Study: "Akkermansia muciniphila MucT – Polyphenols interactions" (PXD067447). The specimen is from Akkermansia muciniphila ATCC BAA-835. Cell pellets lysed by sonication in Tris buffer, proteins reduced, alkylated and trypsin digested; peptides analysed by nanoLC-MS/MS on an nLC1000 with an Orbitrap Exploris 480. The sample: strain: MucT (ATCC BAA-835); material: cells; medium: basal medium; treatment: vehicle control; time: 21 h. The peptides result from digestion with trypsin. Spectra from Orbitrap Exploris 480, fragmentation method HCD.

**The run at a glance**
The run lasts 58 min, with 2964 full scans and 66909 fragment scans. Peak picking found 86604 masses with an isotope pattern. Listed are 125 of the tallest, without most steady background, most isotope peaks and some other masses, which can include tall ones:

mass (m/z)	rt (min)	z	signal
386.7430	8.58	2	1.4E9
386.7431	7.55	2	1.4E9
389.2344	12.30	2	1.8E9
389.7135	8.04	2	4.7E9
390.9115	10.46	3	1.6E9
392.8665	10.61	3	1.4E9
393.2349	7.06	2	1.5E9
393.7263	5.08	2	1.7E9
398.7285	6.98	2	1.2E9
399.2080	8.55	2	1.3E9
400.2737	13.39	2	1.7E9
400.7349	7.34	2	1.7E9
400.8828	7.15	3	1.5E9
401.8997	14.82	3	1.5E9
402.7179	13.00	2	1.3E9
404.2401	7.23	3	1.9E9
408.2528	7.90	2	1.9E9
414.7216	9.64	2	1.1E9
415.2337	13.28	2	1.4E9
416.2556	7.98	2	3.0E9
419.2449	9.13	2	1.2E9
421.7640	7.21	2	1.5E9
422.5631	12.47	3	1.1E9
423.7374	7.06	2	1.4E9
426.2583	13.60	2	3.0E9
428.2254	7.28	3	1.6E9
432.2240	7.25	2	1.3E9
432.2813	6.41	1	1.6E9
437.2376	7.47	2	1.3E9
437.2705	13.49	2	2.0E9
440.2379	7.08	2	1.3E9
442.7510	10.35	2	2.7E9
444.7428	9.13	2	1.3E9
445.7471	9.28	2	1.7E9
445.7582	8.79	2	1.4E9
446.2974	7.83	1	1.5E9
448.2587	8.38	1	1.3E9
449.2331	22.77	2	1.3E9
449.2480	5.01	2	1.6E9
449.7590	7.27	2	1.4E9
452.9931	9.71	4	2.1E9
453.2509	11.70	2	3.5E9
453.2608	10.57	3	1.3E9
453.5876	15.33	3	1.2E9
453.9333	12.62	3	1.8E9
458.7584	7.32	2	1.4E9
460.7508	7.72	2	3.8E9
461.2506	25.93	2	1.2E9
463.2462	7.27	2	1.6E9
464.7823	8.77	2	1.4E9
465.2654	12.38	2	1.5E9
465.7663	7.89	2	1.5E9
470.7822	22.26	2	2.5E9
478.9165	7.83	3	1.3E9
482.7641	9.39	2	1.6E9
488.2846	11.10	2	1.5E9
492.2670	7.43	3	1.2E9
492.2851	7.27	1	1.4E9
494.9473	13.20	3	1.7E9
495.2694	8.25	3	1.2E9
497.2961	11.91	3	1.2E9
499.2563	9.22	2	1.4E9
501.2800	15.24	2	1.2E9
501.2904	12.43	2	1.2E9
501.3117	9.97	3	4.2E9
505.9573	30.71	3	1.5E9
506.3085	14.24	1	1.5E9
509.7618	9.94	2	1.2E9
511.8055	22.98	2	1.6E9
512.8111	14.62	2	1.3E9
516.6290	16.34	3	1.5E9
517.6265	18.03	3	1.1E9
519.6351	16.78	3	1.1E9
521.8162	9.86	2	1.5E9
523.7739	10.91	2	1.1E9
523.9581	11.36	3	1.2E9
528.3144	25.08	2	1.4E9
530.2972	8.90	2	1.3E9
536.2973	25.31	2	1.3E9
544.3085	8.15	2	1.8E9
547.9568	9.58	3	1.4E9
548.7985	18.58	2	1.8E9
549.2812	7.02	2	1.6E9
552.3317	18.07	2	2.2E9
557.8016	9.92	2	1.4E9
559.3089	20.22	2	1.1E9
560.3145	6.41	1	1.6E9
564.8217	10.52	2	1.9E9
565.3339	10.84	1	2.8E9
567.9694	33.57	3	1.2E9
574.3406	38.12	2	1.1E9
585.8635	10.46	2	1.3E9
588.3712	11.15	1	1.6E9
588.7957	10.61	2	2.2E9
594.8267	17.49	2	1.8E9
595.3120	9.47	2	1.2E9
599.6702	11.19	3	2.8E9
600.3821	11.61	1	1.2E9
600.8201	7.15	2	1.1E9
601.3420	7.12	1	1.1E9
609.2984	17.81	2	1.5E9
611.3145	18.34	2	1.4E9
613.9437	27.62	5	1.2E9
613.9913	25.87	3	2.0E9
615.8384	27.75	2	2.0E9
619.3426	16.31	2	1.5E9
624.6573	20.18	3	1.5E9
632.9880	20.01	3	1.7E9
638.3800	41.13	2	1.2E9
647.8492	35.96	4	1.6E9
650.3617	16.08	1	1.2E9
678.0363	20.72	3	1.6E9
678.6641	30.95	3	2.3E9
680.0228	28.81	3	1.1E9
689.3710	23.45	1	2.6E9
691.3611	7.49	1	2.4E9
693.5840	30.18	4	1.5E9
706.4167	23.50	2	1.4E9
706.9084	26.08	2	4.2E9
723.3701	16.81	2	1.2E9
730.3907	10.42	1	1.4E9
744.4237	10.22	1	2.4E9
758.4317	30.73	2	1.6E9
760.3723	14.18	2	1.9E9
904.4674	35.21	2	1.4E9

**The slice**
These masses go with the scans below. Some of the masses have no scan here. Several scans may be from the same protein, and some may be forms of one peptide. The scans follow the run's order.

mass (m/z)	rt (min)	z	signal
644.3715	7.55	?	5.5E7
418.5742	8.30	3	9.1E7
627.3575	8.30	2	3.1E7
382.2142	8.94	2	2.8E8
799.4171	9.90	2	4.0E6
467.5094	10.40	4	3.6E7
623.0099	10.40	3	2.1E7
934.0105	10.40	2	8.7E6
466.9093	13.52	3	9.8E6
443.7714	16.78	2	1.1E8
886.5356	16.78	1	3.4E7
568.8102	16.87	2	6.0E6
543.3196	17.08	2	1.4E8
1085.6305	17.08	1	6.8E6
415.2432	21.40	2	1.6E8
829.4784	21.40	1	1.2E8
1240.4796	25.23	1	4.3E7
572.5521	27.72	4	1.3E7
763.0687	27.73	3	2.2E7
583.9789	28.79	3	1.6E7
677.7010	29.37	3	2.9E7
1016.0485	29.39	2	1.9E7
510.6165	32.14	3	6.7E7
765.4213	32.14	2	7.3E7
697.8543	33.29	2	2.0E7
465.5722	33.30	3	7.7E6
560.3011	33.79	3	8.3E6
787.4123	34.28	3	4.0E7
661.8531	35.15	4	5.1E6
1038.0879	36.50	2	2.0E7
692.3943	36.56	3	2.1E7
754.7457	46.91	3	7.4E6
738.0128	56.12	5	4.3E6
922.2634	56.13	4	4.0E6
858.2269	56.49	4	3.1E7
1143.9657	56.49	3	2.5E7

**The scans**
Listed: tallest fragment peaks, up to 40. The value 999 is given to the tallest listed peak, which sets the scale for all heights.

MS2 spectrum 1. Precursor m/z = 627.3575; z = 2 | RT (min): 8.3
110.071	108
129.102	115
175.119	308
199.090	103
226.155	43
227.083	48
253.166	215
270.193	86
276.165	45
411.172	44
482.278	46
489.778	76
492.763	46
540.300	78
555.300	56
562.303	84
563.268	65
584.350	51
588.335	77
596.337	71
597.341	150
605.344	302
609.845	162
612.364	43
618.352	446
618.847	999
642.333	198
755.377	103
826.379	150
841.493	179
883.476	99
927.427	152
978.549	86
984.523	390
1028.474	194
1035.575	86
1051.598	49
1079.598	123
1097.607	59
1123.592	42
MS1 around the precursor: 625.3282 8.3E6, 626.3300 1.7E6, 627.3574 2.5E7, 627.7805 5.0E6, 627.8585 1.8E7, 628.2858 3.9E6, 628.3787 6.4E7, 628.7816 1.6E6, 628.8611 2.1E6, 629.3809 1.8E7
Identified fragments:
* 175.119 = y1+ +R
* 276.165 = y2+ +T
* 555.300 = y5+ +AAH
* 642.333 = y6+ +S
* 883.476 = y8+ +QI
* 984.523 = y9+ +T
* 492.763 = y9++
* 270.193 = b2+ +IR
* 841.493 = b8+
* 978.549 = b9+ +H
* 489.778 = b9++
* 1079.598 = b10+ +T
* 540.300 = b10++
* 1123.592 = y10-NH3+
* 562.303 = y10-NH3++
* 253.166 = b2-NH3+
* 1051.598 = a10+
* 618.352 = prec-H2O++
* 618.847 = prec-NH3++
* 110.071 = immonium H
Peptide candidates:
- IRTQISAAHTR (almost certain, 99%)

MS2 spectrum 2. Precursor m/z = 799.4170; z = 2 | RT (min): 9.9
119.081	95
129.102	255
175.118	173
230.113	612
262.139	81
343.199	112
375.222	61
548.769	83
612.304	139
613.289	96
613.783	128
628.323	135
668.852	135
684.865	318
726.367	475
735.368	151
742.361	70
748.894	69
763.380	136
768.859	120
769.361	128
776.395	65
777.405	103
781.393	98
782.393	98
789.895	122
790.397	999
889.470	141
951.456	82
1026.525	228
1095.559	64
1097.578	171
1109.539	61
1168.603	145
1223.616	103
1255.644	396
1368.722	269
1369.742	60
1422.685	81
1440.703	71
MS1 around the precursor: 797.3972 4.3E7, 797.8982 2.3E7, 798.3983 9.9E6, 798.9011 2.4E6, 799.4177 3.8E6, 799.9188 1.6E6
Identified fragments:
* 262.139 = y2+ +DK
* 375.222 = y3+ +L
* 889.470 = y7+
* 1026.525 = y8+ +H
* 1097.578 = y9+ +A
* 1168.603 = y10+ +A
* 1255.644 = y11+ +S
* 628.323 = y11++
* 1368.722 = y12+ +I
* 684.865 = y12++
* 748.894 = y13++ +Q
* 230.113 = b2+ +TQ
* 343.199 = b3+ +I
* 1095.559 = b10+
* 1223.616 = b11+ +Q
* 612.304 = b11++
* 668.852 = b12++ +L
* 726.367 = b13++ +D
* 129.102 = y1-H2O+
Peptide candidates:
- TQISAAHTREQLDK (almost certain, 99%)

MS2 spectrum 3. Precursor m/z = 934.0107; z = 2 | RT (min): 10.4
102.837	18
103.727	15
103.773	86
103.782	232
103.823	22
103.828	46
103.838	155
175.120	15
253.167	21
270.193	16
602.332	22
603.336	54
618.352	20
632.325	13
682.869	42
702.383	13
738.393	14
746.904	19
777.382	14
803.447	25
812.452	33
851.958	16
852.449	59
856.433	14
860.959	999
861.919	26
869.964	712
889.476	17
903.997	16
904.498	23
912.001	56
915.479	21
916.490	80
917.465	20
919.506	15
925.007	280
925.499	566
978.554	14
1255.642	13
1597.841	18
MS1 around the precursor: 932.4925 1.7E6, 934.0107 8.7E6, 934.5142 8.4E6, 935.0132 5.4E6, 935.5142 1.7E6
Against scan 2, the neutral mass is about 269.19 Da heavier. Shared peaks include that scan's y7+ and y11+. Shifted by that mass, divided by the ion's charge: scan 2's b11++ to 746.904 (b13++ here), b12++ to 803.447 (b14++ here), b13++ to 860.959 (b15++ here).
Identified fragments:
* 632.325 = y5+
* 889.476 = y7+ +TR
* 1255.642 = y11+
* 1597.841 = y14+ +TQI
* 270.193 = b2+ +IR
* 978.554 = b9+
* 618.352 = b11++ +TR
* 682.869 = b12++ +E
* 746.904 = b13++ +Q
* 803.447 = b14++ +L
* 860.959 = b15++ +D
* 253.167 = b2-NH3+
* 738.393 = b13-NH3++
* 851.958 = b15-H2O++
* 852.449 = b15-NH3++
* 925.007 = prec-H2O++
* 925.499 = prec-NH3++
Peptide candidates:
- IRTQISAAHTREQLDK (almost certain, 99%)

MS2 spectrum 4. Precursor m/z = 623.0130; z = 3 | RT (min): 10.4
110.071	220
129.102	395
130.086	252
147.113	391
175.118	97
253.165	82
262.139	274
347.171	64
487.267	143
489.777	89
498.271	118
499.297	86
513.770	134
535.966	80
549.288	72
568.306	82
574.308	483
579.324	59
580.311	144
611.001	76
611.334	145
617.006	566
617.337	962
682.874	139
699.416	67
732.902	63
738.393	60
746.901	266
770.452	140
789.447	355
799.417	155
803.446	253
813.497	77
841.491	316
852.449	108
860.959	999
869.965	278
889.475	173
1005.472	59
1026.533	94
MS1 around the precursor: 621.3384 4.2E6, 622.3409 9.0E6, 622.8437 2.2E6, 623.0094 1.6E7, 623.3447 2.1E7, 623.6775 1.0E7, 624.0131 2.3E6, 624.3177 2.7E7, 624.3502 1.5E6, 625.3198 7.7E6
Same neutral mass as scan 3, in a different charge state and at about the same time. Recurring here: that scan's b12++, b13++, b14++, b15++ and y7+.
Identified fragments:
* 147.113 = y1+ +K
* 262.139 = y2+ +D
* 889.475 = y7+
* 1026.533 = y8+ +H
* 513.770 = y8++
* 549.288 = y9++ +A
* 799.417 = y14++
* 499.297 = b4+
* 699.416 = b6+ +IS
* 770.452 = b7+ +A
* 841.491 = b8+ +A
* 489.777 = b9++ +H
* 682.874 = b12++ +TRE
* 746.901 = b13++ +Q
* 803.446 = b14++ +L
* 860.959 = b15++ +D
* 129.102 = y1-H2O+
* 130.086 = y1-NH3+
* 253.165 = b2-NH3+
* 738.393 = b13-NH3++
* 852.449 = b15-NH3++
* 813.497 = a8+
* 617.006 = prec-H2O+++
* 617.337 = prec-NH3+++
* 110.071 = immonium H
Peptide candidates:
- IRTQISAAHTREQLDK (almost certain, 99%)

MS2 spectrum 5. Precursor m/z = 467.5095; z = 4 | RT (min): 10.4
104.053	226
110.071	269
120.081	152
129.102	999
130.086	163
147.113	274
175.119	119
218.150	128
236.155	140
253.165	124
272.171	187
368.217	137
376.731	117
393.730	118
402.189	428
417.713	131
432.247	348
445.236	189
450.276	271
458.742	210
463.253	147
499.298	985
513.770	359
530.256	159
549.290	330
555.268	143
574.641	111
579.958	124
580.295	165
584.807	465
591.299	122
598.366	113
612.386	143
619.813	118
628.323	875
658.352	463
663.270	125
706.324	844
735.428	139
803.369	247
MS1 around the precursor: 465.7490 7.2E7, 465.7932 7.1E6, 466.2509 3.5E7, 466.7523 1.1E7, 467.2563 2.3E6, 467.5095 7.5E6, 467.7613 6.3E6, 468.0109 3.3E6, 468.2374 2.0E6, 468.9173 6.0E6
Same neutral mass as scan 4, at another charge and at about the same time. The peaks in common include that scan's b4+, y1+, y8++ and y9++.
Identified fragments:
* 147.113 = y1+ +K
* 445.236 = y7++
* 513.770 = y8++ +H
* 549.290 = y9++ +A
* 584.807 = y10++ +A
* 628.323 = y11++ +S
* 499.298 = b4+
* 612.386 = b5+ +I
* 129.102 = y1-H2O+
* 130.086 = y1-NH3+
* 619.813 = y11-NH3++
* 253.165 = b2-NH3+
* 463.253 = prec-NH3++++
* 110.071 = immonium H
Peptide candidates:
- IRTQISAAHTREQLDK (highly likely, 90%)

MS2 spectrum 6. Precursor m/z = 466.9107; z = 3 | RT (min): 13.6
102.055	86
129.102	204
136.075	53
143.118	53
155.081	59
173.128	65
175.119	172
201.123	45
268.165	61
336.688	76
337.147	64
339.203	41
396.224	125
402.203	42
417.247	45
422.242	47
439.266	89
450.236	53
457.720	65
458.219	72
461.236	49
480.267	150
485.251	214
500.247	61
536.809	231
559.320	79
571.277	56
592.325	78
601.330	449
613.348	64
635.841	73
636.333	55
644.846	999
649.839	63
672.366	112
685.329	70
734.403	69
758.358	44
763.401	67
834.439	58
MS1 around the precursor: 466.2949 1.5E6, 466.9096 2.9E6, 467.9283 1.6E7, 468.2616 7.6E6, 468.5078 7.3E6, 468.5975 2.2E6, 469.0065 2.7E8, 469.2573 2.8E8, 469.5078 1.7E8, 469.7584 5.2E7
Identified fragments:
* 175.119 = y1+ +R
* 485.251 = y3+ +YF
* 613.348 = y4+ +K
* 450.236 = y7++ +ANT
* 500.247 = b4+
* 571.277 = b5+ +A
* 685.329 = b6+ +N
* 461.236 = prec-NH3+++
* 102.055 = immonium E
* 136.075 = immonium Y
Peptide candidates:
- DRVEANTKYFR (almost certain, 99%)

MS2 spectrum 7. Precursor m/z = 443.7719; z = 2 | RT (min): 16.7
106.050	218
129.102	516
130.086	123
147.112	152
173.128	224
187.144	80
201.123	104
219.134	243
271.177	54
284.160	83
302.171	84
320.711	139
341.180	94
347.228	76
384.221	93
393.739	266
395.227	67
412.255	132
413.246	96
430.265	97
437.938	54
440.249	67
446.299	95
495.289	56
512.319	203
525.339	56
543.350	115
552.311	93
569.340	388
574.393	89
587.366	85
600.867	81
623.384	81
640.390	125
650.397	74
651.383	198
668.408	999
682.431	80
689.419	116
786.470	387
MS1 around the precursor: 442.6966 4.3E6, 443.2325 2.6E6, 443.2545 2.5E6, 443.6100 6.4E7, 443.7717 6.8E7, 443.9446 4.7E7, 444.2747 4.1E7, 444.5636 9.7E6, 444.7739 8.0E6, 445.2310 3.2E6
Identified fragments:
* 106.050 = y1+ +S
* 219.134 = y2+ +I
* 512.319 = b5+
* 569.340 = b6+ +G
* 668.408 = b7+ +V
* 201.123 = y2-H2O+
* 495.289 = b5-NH3+
* 552.311 = b6-NH3+
* 650.397 = b7-H2O+
* 651.383 = b7-NH3+
* 129.102 = a2+
* 384.221 = internal NLGV
Peptide candidates:
- VGKNLGVIS (almost certain, 99%)
Looks chimeric with: KSITLPDKVTVK, charge 3, m/z 443.61; its peaks: y1+ 147.112, y3+ 347.228, b4+ 430.265, y4+ 446.299, b5+ 543.350, y5+ 574.393, y6+ 689.419, y7+ 786.470

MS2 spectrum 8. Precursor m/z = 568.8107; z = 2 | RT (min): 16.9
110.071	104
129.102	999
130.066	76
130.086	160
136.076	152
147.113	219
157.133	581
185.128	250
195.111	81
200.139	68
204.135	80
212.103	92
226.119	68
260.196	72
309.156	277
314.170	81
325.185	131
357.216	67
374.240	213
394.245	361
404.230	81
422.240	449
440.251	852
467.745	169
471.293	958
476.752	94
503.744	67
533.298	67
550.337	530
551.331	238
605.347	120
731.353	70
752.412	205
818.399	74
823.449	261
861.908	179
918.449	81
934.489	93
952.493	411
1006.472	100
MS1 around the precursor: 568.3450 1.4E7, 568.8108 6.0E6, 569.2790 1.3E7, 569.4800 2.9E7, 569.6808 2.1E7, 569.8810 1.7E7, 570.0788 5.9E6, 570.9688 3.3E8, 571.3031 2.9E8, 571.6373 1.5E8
Identified fragments:
* 147.113 = y1+ +K
* 204.135 = y2+ +G
* 605.347 = y5+ +C[Propionamide]KV
* 752.412 = y6+ +F
* 823.449 = y7+ +A
* 952.493 = y8+ +E
* 476.752 = y8++
* 533.298 = y9++ +I
* 185.128 = b2+ +AI
* 314.170 = b3+ +E
* 129.102 = y1-H2O+
* 130.086 = y1-NH3+
* 934.489 = y8-H2O+
* 467.745 = y8-H2O++
* 157.133 = a2+
Peptide candidates:
- AIEAFC[Propionamide]KVGK (less likely, 35%)

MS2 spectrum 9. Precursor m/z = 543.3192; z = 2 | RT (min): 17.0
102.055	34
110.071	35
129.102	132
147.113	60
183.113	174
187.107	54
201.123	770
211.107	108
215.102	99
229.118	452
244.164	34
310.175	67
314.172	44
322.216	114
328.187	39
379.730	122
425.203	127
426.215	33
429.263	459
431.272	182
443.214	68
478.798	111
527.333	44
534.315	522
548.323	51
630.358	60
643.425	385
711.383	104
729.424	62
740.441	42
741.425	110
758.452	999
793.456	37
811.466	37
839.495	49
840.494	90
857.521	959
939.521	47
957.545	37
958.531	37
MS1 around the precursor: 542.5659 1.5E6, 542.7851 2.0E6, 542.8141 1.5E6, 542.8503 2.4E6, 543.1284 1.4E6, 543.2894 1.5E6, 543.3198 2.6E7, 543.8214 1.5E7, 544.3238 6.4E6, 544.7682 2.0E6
Identified fragments:
* 147.113 = y1+ +K
* 431.272 = y3+ +RQ
* 643.425 = y5+ +VL
* 322.216 = y5++
* 758.452 = y6+ +D
* 379.730 = y6++
* 857.521 = y7+ +V
* 429.263 = y7++
* 478.798 = y8++ +V
* 229.118 = b2+ +EV
* 328.187 = b3+ +V
* 443.214 = b4+ +D
* 811.466 = b7+ +VLR
* 939.521 = b8+ +Q
* 129.102 = y1-H2O+
* 527.333 = y4-NH3+
* 740.441 = y6-H2O+
* 741.425 = y6-NH3+
* 840.494 = y7-NH3+
* 211.107 = b2-H2O+
* 310.175 = b3-H2O+
* 425.203 = b4-H2O+
* 793.456 = b7-H2O+
* 102.055 = a1+
* 201.123 = a2+
* 534.315 = prec-H2O++
* 187.107 = internal VD-CO
* 215.102 = internal VD
* 314.172 = internal VVD
Peptide candidates:
- EVVDVLRQK (almost certain, 99%)

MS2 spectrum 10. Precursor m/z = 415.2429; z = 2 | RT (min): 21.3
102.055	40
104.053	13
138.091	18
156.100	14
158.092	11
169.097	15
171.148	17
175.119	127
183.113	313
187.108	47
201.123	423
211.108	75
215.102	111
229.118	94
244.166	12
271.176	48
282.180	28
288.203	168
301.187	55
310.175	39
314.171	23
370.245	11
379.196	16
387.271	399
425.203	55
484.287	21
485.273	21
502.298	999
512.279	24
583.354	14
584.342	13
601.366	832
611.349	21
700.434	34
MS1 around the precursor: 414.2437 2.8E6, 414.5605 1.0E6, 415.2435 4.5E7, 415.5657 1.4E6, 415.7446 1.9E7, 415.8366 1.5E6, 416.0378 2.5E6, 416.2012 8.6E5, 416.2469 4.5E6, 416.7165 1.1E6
Compared with scan 9, this peptide measures about 256.15 Da lighter. Shared peaks include that scan's b2+. Shifted by that mass, divided by the ion's charge: that scan's y3+ to 175.119 (y1+ here), y5+ to 387.271 (y3+ here), y6+ to 502.298 (y4+ here), y7+ to 601.366 (y5+ here), y7++ to 301.187 (y5++ here).
Identified fragments:
* 175.119 = y1+ +R
* 288.203 = y2+ +L
* 387.271 = y3+ +V
* 502.298 = y4+ +D
* 601.366 = y5+ +V
* 301.187 = y5++
* 700.434 = y6+ +V
* 229.118 = b2+ +EV
* 158.092 = y1-NH3+
* 271.176 = y2-NH3+
* 370.245 = y3-NH3+
* 484.287 = y4-H2O+
* 485.273 = y4-NH3+
* 583.354 = y5-H2O+
* 584.342 = y5-NH3+
* 211.108 = b2-H2O+
* 310.175 = b3-H2O+
* 425.203 = b4-H2O+
* 102.055 = a1+
* 201.123 = a2+
* 187.108 = internal VD-CO
* 215.102 = internal VD
* 314.171 = internal VVD
Peptide candidates:
- EVVDVLR (almost certain, 99%)

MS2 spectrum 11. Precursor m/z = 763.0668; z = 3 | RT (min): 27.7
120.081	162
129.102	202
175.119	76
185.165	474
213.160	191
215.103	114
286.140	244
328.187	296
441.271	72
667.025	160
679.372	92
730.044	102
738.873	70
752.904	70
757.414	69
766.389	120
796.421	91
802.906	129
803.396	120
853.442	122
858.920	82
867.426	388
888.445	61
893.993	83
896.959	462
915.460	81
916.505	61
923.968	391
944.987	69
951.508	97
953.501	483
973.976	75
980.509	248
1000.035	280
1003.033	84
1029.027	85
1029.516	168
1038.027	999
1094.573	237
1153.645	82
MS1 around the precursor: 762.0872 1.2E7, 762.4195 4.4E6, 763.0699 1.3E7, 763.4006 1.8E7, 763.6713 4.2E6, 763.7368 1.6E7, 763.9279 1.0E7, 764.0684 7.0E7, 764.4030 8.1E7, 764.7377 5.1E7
Identified fragments:
* 738.873 = y13++
* 802.906 = y14++ +Q
* 867.426 = y15++ +E
* 923.968 = y16++ +L
* 980.509 = y17++ +L
* 1038.027 = y18++ +D
* 1094.573 = y19++ +L
* 730.044 = y19+++
* 213.160 = b2+ +VL
* 328.187 = b3+ +D
* 441.271 = b4+ +L
* 129.102 = y1-H2O+
* 915.460 = y8-NH3+
* 858.920 = y15-NH3++
* 1029.027 = y18-H2O++
* 1029.516 = y18-NH3++
* 185.165 = a2+
Peptide candidates:
- VLDLLEQSTEARDRVEANTK (highly likely, 90%)

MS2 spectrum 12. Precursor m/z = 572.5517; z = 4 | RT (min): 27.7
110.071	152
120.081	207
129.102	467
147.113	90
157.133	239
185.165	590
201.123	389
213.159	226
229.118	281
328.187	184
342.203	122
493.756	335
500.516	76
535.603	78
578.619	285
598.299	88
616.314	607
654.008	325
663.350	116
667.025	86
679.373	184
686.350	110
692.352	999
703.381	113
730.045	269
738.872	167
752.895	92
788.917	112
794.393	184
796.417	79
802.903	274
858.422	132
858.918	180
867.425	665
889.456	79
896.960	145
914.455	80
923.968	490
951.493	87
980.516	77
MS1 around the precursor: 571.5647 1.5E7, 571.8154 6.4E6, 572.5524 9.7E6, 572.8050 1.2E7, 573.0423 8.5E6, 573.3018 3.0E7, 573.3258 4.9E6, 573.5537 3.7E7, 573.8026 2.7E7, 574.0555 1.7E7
The same neutral mass as scan 11, at another charge and at about the same time. Recurring here: scan 11's b2+, b3+, y13++, y14++, y15++, y16++, y17++ and y19+++.
Identified fragments:
* 147.113 = y1+ +K
* 738.872 = y13++
* 802.903 = y14++ +Q
* 535.603 = y14+++
* 867.425 = y15++ +E
* 578.619 = y15+++
* 923.968 = y16++ +L
* 616.314 = y16+++
* 980.516 = y17++ +L
* 654.008 = y17+++
* 692.352 = y18+++ +D
* 730.045 = y19+++ +L
* 213.159 = b2+ +VL
* 328.187 = b3+ +D
* 129.102 = y1-H2O+
* 686.350 = y12-H2O++
* 794.393 = y14-NH3++
* 858.422 = y15-H2O++
* 858.918 = y15-NH3++
* 185.165 = a2+
* 201.123 = internal LD-CO
* 229.118 = internal LD
* 342.203 = internal LDL
Peptide candidates:
- VLDLLEQSTEARDRVEANTK (highly likely, 90%)

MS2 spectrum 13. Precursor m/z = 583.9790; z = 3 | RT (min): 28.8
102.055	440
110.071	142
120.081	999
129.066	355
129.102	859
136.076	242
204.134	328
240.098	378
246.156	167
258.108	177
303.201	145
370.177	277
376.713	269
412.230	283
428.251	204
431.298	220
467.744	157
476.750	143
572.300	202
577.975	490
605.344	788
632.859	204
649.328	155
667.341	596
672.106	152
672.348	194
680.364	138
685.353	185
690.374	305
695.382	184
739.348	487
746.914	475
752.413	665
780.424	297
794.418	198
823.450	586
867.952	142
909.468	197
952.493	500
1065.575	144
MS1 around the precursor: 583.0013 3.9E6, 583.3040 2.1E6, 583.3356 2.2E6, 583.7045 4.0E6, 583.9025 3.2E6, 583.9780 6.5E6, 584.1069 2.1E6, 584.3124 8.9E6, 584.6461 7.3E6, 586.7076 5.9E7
Identified fragments:
* 204.134 = y2+ +GK
* 303.201 = y3+ +V
* 431.298 = y4+ +K
* 605.344 = y5+ +C[Propionamide]
* 752.413 = y6+ +F
* 376.713 = y6++
* 823.450 = y7+ +A
* 412.230 = y7++
* 952.493 = y8+ +E
* 476.750 = y8++
* 1065.575 = y9+ +I
* 632.859 = y11++ +KA
* 690.374 = y12++ +D
* 746.914 = y13++ +L
* 258.108 = b2+ +EQ
* 685.353 = b6+
* 129.102 = y1-H2O+
* 467.744 = y8-H2O++
* 240.098 = b2-H2O+
* 667.341 = b6-H2O+
* 780.424 = b7-H2O+
* 909.468 = b8-H2O+
* 102.055 = a1+
* 577.975 = prec-H2O+++
* 428.251 = internal LDKA
* 120.081 = immonium F
Peptide candidates:
- EQLDKAIEAFC[Propionamide]KVGK (highly likely, 90%)

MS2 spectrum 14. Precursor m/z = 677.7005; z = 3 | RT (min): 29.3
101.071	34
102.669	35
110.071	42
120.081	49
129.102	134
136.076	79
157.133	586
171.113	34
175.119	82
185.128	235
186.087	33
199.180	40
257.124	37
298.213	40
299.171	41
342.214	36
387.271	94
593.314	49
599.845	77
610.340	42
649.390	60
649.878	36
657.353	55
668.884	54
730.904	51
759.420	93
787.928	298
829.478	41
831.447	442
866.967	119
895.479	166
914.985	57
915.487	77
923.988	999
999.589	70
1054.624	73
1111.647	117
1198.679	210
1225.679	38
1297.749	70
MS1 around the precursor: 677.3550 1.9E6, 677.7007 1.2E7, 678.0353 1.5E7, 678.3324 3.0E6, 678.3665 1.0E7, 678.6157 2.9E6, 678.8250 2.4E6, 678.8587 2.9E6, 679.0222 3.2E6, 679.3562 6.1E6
Identified fragments:
* 175.119 = y1+ +R
* 387.271 = y3+ +VL
* 829.478 = y7+
* 1054.624 = y9+ +PK
* 1111.647 = y10+ +G
* 1198.679 = y11+ +S
* 599.845 = y11++
* 1297.749 = y12+ +V
* 730.904 = y13++ +Y
* 759.420 = y14++ +G
* 787.928 = y15++ +G
* 831.447 = y16++ +S
* 866.967 = y17++ +A
* 895.479 = y18++ +G
* 923.988 = y19++ +G
* 185.128 = b2+ +AL
* 299.171 = b4+ +GG
* 914.985 = y19-H2O++
* 157.133 = a2+
* 171.113 = internal LG
* 186.087 = internal GGA
* 136.076 = immonium Y
* 915.487 = y19-H2O++ 13C
Peptide candidates:
- ALGGASGGYVSGPKEVVDVLR (almost certain, 99%)

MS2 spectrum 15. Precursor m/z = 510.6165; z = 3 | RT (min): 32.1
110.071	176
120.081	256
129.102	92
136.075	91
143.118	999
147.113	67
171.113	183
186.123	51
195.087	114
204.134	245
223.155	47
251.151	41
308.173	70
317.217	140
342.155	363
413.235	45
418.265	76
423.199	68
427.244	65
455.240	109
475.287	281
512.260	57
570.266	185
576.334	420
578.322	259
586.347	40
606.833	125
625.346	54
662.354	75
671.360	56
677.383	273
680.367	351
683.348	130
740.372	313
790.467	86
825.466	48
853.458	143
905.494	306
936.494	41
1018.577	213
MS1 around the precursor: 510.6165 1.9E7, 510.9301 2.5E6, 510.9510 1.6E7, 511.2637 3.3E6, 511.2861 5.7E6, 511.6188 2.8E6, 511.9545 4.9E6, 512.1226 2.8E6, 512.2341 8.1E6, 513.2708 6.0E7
Identified fragments:
* 147.113 = y1+ +K
* 204.134 = y2+ +G
* 317.217 = y3+ +L
* 418.265 = y4+ +T
* 475.287 = y5+ +G
* 576.334 = y6+ +T
* 677.383 = y7+ +T
* 790.467 = y8+ +I
* 905.494 = y9+ +D
* 1018.577 = y10+ +I
* 578.322 = y11++ +H
* 606.833 = y12++ +G
* 680.367 = y13++ +F
* 171.113 = b2+ +GL
* 512.260 = b5+ +FGH
* 625.346 = b6+ +I
* 740.372 = b7+ +D
* 853.458 = b8+ +I
* 129.102 = y1-H2O+
* 186.123 = y2-H2O+
* 671.360 = y13-H2O++
* 936.494 = b9-H2O+
* 143.118 = a2+
* 825.466 = a8+
* 195.087 = internal GH
* 223.155 = internal HI-CO
* 251.151 = internal HI
* 308.173 = internal GHI
* 342.155 = internal FGH
* 423.199 = internal GHID
* 455.240 = internal LFGH
* 110.071 = immonium H
* 120.081 = immonium F
Peptide candidates:
- GLFGHIDITTGTLGK (almost certain, 99%)

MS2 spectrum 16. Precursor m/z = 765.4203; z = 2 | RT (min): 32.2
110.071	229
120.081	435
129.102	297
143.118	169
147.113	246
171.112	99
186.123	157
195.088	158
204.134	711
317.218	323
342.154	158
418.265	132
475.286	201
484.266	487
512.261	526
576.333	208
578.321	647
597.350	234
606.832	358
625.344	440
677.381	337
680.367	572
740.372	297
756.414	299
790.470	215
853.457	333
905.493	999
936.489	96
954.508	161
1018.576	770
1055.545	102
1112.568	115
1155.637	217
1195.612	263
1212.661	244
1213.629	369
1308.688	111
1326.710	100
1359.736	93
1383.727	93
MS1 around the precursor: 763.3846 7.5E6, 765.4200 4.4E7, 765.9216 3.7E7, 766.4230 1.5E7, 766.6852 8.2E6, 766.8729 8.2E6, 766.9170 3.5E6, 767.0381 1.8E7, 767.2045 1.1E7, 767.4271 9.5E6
The same neutral mass as scan 15, at another charge and at about the same time. Recurring here: that scan's y6+, y7+, y8+, y9+, y10+, y11++, y12++ and y13++.
Identified fragments:
* 147.113 = y1+ +K
* 204.134 = y2+ +G
* 317.218 = y3+ +L
* 418.265 = y4+ +T
* 475.286 = y5+ +G
* 576.333 = y6+ +T
* 677.381 = y7+ +T
* 790.470 = y8+ +I
* 905.493 = y9+ +D
* 1018.576 = y10+ +I
* 1155.637 = y11+ +H
* 578.321 = y11++
* 1212.661 = y12+ +G
* 606.832 = y12++
* 1359.736 = y13+ +F
* 680.367 = y13++
* 171.112 = b2+ +GL
* 512.261 = b5+ +FGH
* 625.344 = b6+ +I
* 740.372 = b7+ +D
* 853.457 = b8+ +I
* 954.508 = b9+ +T
* 1055.545 = b10+ +T
* 1112.568 = b11+ +G
* 1213.629 = b12+ +T
* 1326.710 = b13+ +L
* 1383.727 = b14+ +G
* 129.102 = y1-H2O+
* 186.123 = y2-H2O+
* 936.489 = b9-H2O+
* 1195.612 = b12-H2O+
* 1308.688 = b13-H2O+
* 143.118 = a2+
* 484.266 = a5+
* 597.350 = a6+
* 756.414 = prec-H2O++
* 195.088 = internal GH
* 342.154 = internal FGH
* 110.071 = immonium H
* 120.081 = immonium F
Peptide candidates:
- GLFGHIDITTGTLGK (almost certain, 99%)

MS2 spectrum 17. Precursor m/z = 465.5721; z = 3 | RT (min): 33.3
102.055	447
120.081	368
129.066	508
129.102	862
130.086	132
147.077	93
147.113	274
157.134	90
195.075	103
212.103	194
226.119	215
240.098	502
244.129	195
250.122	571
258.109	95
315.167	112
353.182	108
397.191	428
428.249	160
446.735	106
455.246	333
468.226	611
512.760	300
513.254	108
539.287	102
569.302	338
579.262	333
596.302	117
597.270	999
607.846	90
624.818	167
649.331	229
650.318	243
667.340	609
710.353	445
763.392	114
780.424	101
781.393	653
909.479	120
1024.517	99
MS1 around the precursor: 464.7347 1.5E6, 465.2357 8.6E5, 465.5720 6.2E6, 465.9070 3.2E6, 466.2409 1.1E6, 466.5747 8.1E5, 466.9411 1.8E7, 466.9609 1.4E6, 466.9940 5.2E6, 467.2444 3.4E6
Against scan 13, this peptide measures about 355.22 Da lighter. Shared peaks include scan 13's b2+. Moved by the same mass: that scan's y5+ to 250.122 (y2+ here), y6+ to 397.191 (y3+ here), y7+ to 468.226 (y4+ here), y8+ to 597.270 (y5+ here), y9+ to 710.353 (y6+ here).
Identified fragments:
* 147.113 = y1+ +K
* 250.122 = y2+ +C
* 397.191 = y3+ +F
* 468.226 = y4+ +A
* 597.270 = y5+ +E
* 710.353 = y6+ +I
* 781.393 = y7+ +A
* 909.479 = y8+ +K
* 455.246 = y8++
* 1024.517 = y9+ +D
* 512.760 = y9++
* 569.302 = y10++ +L
* 258.109 = b2+ +EQ
* 129.102 = y1-H2O+
* 130.086 = y1-NH3+
* 579.262 = y5-H2O+
* 446.735 = y8-NH3++
* 624.818 = y11-NH3++
* 240.098 = b2-H2O+
* 353.182 = b3-H2O+
* 596.302 = b5-H2O+
* 667.340 = b6-H2O+
* 780.424 = b7-H2O+
* 102.055 = a1+
* 244.129 = internal DK
* 315.167 = internal DKA
* 428.249 = internal LDKA
* 120.081 = immonium F
Peptide candidates:
- EQLDKAIEAFCK (almost certain, 99%)

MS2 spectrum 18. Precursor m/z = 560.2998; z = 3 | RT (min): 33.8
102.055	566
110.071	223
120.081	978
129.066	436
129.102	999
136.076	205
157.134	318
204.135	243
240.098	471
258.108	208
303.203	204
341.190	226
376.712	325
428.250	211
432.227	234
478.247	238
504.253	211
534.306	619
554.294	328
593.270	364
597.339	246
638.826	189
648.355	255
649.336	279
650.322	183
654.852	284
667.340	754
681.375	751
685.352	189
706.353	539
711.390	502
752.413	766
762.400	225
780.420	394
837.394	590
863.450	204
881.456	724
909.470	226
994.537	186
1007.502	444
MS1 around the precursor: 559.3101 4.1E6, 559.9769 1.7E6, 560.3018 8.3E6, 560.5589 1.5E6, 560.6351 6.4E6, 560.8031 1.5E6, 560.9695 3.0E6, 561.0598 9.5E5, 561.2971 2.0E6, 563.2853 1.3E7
Compared with scan 13, the neutral mass is about 71.04 Da lighter. Shared peaks include scan 13's b2+, b6+, y2+ and y3+. Moved by the same mass, divided by the ion's charge: that scan's y5+ to 534.306, y6+ to 681.375, y6++ to 341.190, y7+ to 752.413, y7++ to 376.712.
Identified fragments:
* 204.135 = y2+ +GK
* 303.203 = y3+ +V
* 534.306 = y5+ +CK
* 681.375 = y6+ +F
* 341.190 = y6++
* 752.413 = y7+ +A
* 376.712 = y7++
* 881.456 = y8+ +E
* 994.537 = y9+ +I
* 597.339 = y11++ +KA
* 654.852 = y12++ +D
* 711.390 = y13++ +L
* 258.108 = b2+ +EQ
* 685.352 = b6+
* 129.102 = y1-H2O+
* 863.450 = y8-H2O+
* 432.227 = y8-H2O++
* 240.098 = b2-H2O+
* 667.340 = b6-H2O+
* 780.420 = b7-H2O+
* 909.470 = b8-H2O+
* 102.055 = a1+
* 554.294 = prec-H2O+++
* 428.250 = internal LDKA
* 120.081 = immonium F
Peptide candidates:
- EQLDKAIEAFCKVGK (almost certain, 99%)
Looks chimeric with: IGLMLDMTAR, charge 2, m/z 560.80; its peaks: y4+ 478.247, y5+ 593.270, y6+ 706.353, y7+ 837.394, y9+ 1007.502

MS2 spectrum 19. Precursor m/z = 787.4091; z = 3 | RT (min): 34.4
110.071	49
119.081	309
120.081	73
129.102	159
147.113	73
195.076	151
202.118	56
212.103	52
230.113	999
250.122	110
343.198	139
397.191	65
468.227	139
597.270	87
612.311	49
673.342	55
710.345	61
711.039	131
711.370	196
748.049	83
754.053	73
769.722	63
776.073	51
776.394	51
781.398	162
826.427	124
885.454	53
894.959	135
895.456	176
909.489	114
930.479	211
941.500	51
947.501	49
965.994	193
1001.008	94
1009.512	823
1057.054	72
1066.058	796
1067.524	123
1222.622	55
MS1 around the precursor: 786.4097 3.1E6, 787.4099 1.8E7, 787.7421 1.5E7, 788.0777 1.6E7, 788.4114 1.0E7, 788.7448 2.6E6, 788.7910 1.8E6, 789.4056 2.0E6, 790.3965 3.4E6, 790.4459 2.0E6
Against scan 2, this peptide measures about 762.39 Da heavier. The peaks in common include that scan's b2+, b3+ and b11++. Shifted by that mass, divided by the ion's charge: that scan's y11++ to 1009.512 (y18++ here), y12++ to 1066.058 (y19++ here).
Identified fragments:
* 147.113 = y1+ +K
* 250.122 = y2+ +C
* 397.191 = y3+ +F
* 468.227 = y4+ +A
* 597.270 = y5+ +E
* 781.398 = y7+ +AI
* 909.489 = y8+ +K
* 826.427 = y14++
* 894.959 = y15++ +H
* 930.479 = y16++ +A
* 965.994 = y17++ +A
* 1009.512 = y18++ +S
* 673.342 = y18+++
* 1066.058 = y19++ +I
* 711.039 = y19+++
* 230.113 = b2+ +TQ
* 343.198 = b3+ +I
* 612.311 = b11++
* 129.102 = y1-H2O+
* 1001.008 = y18-NH3++
* 1057.054 = y19-H2O++
* 212.103 = b2-H2O+
* 202.118 = a2+
* 110.071 = immonium H
* 120.081 = immonium F
* 711.370 = y19+++ 13C
* 895.456 = y15++ 13C
Peptide candidates:
- TQISAAHTREQLDKAIEAFCK (almost certain, 99%)

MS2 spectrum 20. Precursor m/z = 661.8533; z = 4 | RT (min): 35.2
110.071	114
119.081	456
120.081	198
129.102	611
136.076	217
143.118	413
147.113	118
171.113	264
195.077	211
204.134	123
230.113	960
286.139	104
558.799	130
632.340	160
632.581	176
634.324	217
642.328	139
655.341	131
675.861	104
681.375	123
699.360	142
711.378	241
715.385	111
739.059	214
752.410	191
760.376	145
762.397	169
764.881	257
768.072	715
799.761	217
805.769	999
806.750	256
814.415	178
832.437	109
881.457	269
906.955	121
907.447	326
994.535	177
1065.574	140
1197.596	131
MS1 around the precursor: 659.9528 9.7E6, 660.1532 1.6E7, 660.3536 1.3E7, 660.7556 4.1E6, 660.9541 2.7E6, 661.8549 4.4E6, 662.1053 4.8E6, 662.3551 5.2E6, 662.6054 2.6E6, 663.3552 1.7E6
Relative to scan 19, the neutral mass is about 284.18 Da heavier. The peaks in common include that scan's b2+ and y1+. Shifted by that mass, divided by the ion's charge: scan 19's y3+ to 681.375 (y6+ here), y4+ to 752.410 (y7+ here), y5+ to 881.457 (y8+ here), y7+ to 1065.574 (y10+ here), y18+++ to 768.072 (y21+++ here).
Identified fragments:
* 147.113 = y1+ +K
* 204.134 = y2+ +G
* 681.375 = y6+
* 752.410 = y7+ +A
* 881.457 = y8+ +E
* 994.535 = y9+ +I
* 1065.574 = y10+ +A
* 715.385 = y19+++
* 739.059 = y20+++ +A
* 768.072 = y21+++ +S
* 805.769 = y22+++ +I
* 230.113 = b2+ +TQ
* 655.341 = b18+++
* 814.415 = b22+++
* 129.102 = y1-H2O+
* 110.071 = immonium H
* 120.081 = immonium F
Peptide candidates:
- TQISAAHTREQLDKAIEAFCKVGK (highly likely, 90%)

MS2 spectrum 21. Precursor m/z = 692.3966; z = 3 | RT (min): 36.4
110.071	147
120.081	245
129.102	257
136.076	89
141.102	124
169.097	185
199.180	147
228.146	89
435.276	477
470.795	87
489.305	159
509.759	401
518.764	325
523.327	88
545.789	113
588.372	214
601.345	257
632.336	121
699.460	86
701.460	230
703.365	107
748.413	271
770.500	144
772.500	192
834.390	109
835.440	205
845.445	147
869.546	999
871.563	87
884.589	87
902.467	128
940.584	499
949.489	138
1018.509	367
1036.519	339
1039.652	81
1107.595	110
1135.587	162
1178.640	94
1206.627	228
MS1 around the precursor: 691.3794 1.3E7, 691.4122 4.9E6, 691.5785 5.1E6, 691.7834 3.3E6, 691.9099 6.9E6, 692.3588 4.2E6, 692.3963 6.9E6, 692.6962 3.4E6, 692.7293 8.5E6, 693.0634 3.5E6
Identified fragments:
* 489.305 = y5+
* 588.372 = y6+ +V
* 701.460 = y7+ +I
* 772.500 = y8+ +A
* 869.546 = y9+ +P
* 435.276 = y9++
* 940.584 = y10+ +A
* 470.795 = y10++
* 1039.652 = y11+ +V
* 228.146 = b2+ +AR
* 601.345 = b5+ +PYL
* 748.413 = b6+ +F
* 835.440 = b7+ +S
* 949.489 = b8+ +N
* 1036.519 = b9+ +S
* 518.764 = b9++
* 1135.587 = b10+ +V
* 1206.627 = b11+ +A
* 129.102 = y1-H2O+
* 1018.509 = b9-H2O+
* 509.759 = b9-H2O++
* 1107.595 = a10+
* 141.102 = internal AP-CO
* 169.097 = internal AP
* 523.327 = internal PAIVAA
* 120.081 = immonium F
* 136.076 = immonium Y
Peptide candidates:
- ARPYLFSNSVAPAIVAASIK (almost certain, 99%)

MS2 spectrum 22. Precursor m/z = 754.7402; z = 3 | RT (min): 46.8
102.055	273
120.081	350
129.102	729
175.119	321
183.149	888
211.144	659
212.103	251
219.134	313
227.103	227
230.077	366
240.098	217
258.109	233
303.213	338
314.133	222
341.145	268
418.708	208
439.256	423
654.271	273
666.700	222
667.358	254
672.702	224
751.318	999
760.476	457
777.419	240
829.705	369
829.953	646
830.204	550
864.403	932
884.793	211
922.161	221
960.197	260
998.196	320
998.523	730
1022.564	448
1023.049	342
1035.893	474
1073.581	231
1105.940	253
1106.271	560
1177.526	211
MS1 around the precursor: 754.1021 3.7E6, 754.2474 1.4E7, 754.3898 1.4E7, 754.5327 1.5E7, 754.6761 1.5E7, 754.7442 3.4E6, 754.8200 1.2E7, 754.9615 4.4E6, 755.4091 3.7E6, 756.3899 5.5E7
Identified fragments:
* 219.134 = y2+ +IS
* 258.109 = b2+ +EQ
* 998.523 = b9+
* 1022.564 = b19++
* 240.098 = b2-H2O+
* 102.055 = a1+
* 120.081 = immonium F
Peptide candidates:
- EQLDKAIEAFCKVGKNLGVIS (about even, 60%)

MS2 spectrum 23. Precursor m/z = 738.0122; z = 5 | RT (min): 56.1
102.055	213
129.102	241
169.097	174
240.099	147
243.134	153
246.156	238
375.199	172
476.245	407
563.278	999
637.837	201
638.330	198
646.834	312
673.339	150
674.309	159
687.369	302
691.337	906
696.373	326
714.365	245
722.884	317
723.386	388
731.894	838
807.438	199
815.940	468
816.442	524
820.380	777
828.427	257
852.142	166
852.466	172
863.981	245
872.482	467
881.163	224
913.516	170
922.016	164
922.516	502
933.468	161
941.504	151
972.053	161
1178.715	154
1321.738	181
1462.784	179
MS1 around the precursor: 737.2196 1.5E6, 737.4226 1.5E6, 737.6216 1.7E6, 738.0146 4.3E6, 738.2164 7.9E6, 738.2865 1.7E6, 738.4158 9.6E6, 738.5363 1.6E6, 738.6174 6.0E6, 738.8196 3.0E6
Identified fragments:
* 246.156 = y2+ +AR
* 375.199 = y3+ +E
* 476.245 = y4+ +T
* 563.278 = y5+ +S
* 691.337 = y6+ +Q
* 820.380 = y7+ +E
* 933.468 = y8+ +L
* 637.837 = y11++ +LDL
* 687.369 = y12++ +V
* 922.516 = y17++
* 972.053 = y18++ +V
* 646.834 = b11++
* 696.373 = b12++ +V
* 1462.784 = b13+ +A
* 731.894 = b13++
* 815.940 = b15++ +PA
* 872.482 = b16++ +I
* 922.016 = b17++ +V
* 674.309 = y6-NH3+
* 638.330 = b11-NH3++
* 722.884 = b13-H2O++
* 723.386 = b13-NH3++
* 169.097 = internal AP
* 243.134 = internal LE
* 102.055 = immonium E
* 816.442 = b15++ 13C
Peptide candidates:
- QKARPYLFSNSVAPAIVAASIKVLDLLEQSTEAR (highly likely, 90%)

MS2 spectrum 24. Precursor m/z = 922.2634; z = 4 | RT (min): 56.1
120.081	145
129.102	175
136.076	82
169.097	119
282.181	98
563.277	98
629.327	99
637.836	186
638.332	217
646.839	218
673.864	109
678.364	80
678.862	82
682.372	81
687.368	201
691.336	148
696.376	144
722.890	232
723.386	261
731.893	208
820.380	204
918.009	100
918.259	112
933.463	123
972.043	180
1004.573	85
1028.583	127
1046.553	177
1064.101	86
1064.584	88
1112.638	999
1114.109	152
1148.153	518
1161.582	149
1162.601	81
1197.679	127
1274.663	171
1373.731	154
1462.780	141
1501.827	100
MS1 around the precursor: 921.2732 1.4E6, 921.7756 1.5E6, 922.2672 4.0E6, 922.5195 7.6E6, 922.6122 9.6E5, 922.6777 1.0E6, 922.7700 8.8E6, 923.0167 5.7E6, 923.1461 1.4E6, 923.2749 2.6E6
The same neutral mass as scan 23, at another charge and at about the same time. Shared peaks include that scan's b13++, y5+, y6+, y7+, y8+, y11++, y12++ and y18++.
Identified fragments:
* 563.277 = y5+
* 691.336 = y6+ +Q
* 820.380 = y7+ +E
* 933.463 = y8+ +L
* 1046.553 = y9+ +L
* 1161.582 = y10+ +D
* 1274.663 = y11+ +L
* 637.836 = y11++
* 1373.731 = y12+ +V
* 687.368 = y12++
* 1501.827 = y13+ +K
* 972.043 = y18++
* 1028.583 = y19++ +I
* 1064.101 = y20++ +A
* 1112.638 = y21++ +P
* 1148.153 = y22++ +A
* 1197.679 = y23++ +V
* 1004.573 = b8+
* 646.839 = b11++ +SNS
* 696.376 = b12++ +V
* 1462.780 = b13+ +A
* 731.893 = b13++
* 629.327 = y11-NH3++
* 678.364 = y12-H2O++
* 678.862 = y12-NH3++
* 120.081 = b2-H2O++
* 638.332 = b11-NH3++
* 722.890 = b13-H2O++
* 723.386 = b13-NH3++
* 918.009 = prec-NH3++++
* 169.097 = internal AP
* 282.181 = internal PAI
* 136.076 = immonium Y
* 918.259 = prec-NH3++++ 13C
Peptide candidates:
- QKARPYLFSNSVAPAIVAASIKVLDLLEQSTEAR (highly likely, 90%)

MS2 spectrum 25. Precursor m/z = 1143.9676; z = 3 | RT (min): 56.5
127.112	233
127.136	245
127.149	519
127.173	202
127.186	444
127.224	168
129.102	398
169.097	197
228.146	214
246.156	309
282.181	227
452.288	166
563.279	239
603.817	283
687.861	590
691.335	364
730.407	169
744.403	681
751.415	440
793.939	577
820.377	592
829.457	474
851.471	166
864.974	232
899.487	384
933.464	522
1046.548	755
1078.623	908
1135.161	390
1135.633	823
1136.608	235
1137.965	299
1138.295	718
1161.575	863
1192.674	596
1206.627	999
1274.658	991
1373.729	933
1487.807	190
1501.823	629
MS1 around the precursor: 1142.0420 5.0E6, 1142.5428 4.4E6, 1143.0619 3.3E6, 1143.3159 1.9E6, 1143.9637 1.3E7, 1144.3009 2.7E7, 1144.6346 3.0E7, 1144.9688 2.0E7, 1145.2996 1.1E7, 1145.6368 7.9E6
Against scan 24, the neutral mass is about 256.14 Da lighter. The peaks in common include scan 24's y6+, y7+, y8+, y9+, y10+, y11+, y12+ and y13+. Moved by the same mass, divided by the ion's charge: that scan's b13+ to 1206.627 (b11+ here), b13++ to 603.817 (b11++ here).
Identified fragments:
* 246.156 = y2+ +AR
* 563.279 = y5+ +STE
* 691.335 = y6+ +Q
* 820.377 = y7+ +E
* 933.464 = y8+ +L
* 1046.548 = y9+ +L
* 1161.575 = y10+ +D
* 1274.658 = y11+ +L
* 1373.729 = y12+ +V
* 1501.823 = y13+ +K
* 751.415 = y13++
* 851.471 = y15++ +SI
* 228.146 = b2+ +AR
* 1206.627 = b11+
* 603.817 = b11++
* 687.861 = b13++ +PA
* 1487.807 = b14+ +I
* 744.403 = b14++
* 793.939 = b15++ +V
* 829.457 = b16++ +A
* 864.974 = b17++ +A
* 1078.623 = b21++
* 1135.161 = b22++ +L
* 1192.674 = b23++ +D
* 730.407 = b6-H2O+
* 899.487 = b18-H2O++
* 1137.965 = prec-H2O+++
* 1138.295 = prec-NH3+++
* 169.097 = internal AP
* 282.181 = internal PAI
* 452.288 = internal PAIVA
Peptide candidates:
- ARPYLFSNSVAPAIVAASIKVLDLLEQSTEAR (almost certain, 99%)

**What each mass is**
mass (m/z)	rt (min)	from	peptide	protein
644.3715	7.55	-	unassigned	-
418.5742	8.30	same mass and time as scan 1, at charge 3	IRTQISAAHTR	kbl
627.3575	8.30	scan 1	IRTQISAAHTR	kbl
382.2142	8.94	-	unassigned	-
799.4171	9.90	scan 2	TQISAAHTREQLDK	kbl
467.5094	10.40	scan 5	IRTQISAAHTREQLDK	kbl
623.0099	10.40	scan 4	IRTQISAAHTREQLDK	kbl
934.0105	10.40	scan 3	IRTQISAAHTREQLDK	kbl
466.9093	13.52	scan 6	DRVEANTKYFR	kbl
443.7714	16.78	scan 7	VGKNLGVIS	kbl
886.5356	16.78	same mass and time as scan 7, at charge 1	VGKNLGVIS	kbl
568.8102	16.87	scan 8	AIEAFC[Propionamide]KVGK (only a guess)	kbl, if the peptide is right
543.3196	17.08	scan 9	EVVDVLRQK	kbl
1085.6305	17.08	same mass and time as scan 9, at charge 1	EVVDVLRQK	kbl
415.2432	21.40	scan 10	EVVDVLR	kbl
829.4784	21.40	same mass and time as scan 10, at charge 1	EVVDVLR	kbl
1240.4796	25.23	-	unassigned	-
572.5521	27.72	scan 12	VLDLLEQSTEARDRVEANTK	kbl
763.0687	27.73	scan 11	VLDLLEQSTEARDRVEANTK	kbl
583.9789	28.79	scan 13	EQLDKAIEAFC[Propionamide]KVGK	kbl
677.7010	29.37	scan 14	ALGGASGGYVSGPKEVVDVLR	kbl
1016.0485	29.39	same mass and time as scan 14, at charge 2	ALGGASGGYVSGPKEVVDVLR	kbl
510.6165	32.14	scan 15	GLFGHIDITTGTLGK	kbl
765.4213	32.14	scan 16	GLFGHIDITTGTLGK	kbl
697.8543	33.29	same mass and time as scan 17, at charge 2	EQLDKAIEAFCK	kbl
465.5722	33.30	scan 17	EQLDKAIEAFCK	kbl
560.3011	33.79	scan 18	EQLDKAIEAFCKVGK	kbl
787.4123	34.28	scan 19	TQISAAHTREQLDKAIEAFCK	kbl
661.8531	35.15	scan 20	TQISAAHTREQLDKAIEAFCKVGK	kbl
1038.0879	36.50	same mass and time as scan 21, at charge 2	ARPYLFSNSVAPAIVAASIK	kbl
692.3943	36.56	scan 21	ARPYLFSNSVAPAIVAASIK	kbl
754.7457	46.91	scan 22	EQLDKAIEAFCKVGKNLGVIS (uncertain)	kbl, if the peptide is right
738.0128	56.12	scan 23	QKARPYLFSNSVAPAIVAASIKVLDLLEQSTEAR	kbl
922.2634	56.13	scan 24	QKARPYLFSNSVAPAIVAASIKVLDLLEQSTEAR	kbl
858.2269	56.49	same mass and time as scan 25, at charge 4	ARPYLFSNSVAPAIVAASIKVLDLLEQSTEAR	kbl
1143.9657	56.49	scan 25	ARPYLFSNSVAPAIVAASIKVLDLLEQSTEAR	kbl

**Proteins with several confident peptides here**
- Scans 1, 2, 3, 4, 5, 6, 7, 9, 10, 11, 12, 13, 14, 15, 16, 17, 18, 19, 20, 21, 23, 24 and 25: 17 peptides of 2-amino-3-ketobutyrate coenzyme A ligase (kbl, B2ULD3). These scans cover residues 231-311 and 368-399 of its 399 residues. Scans 8 and 22 may belong here too.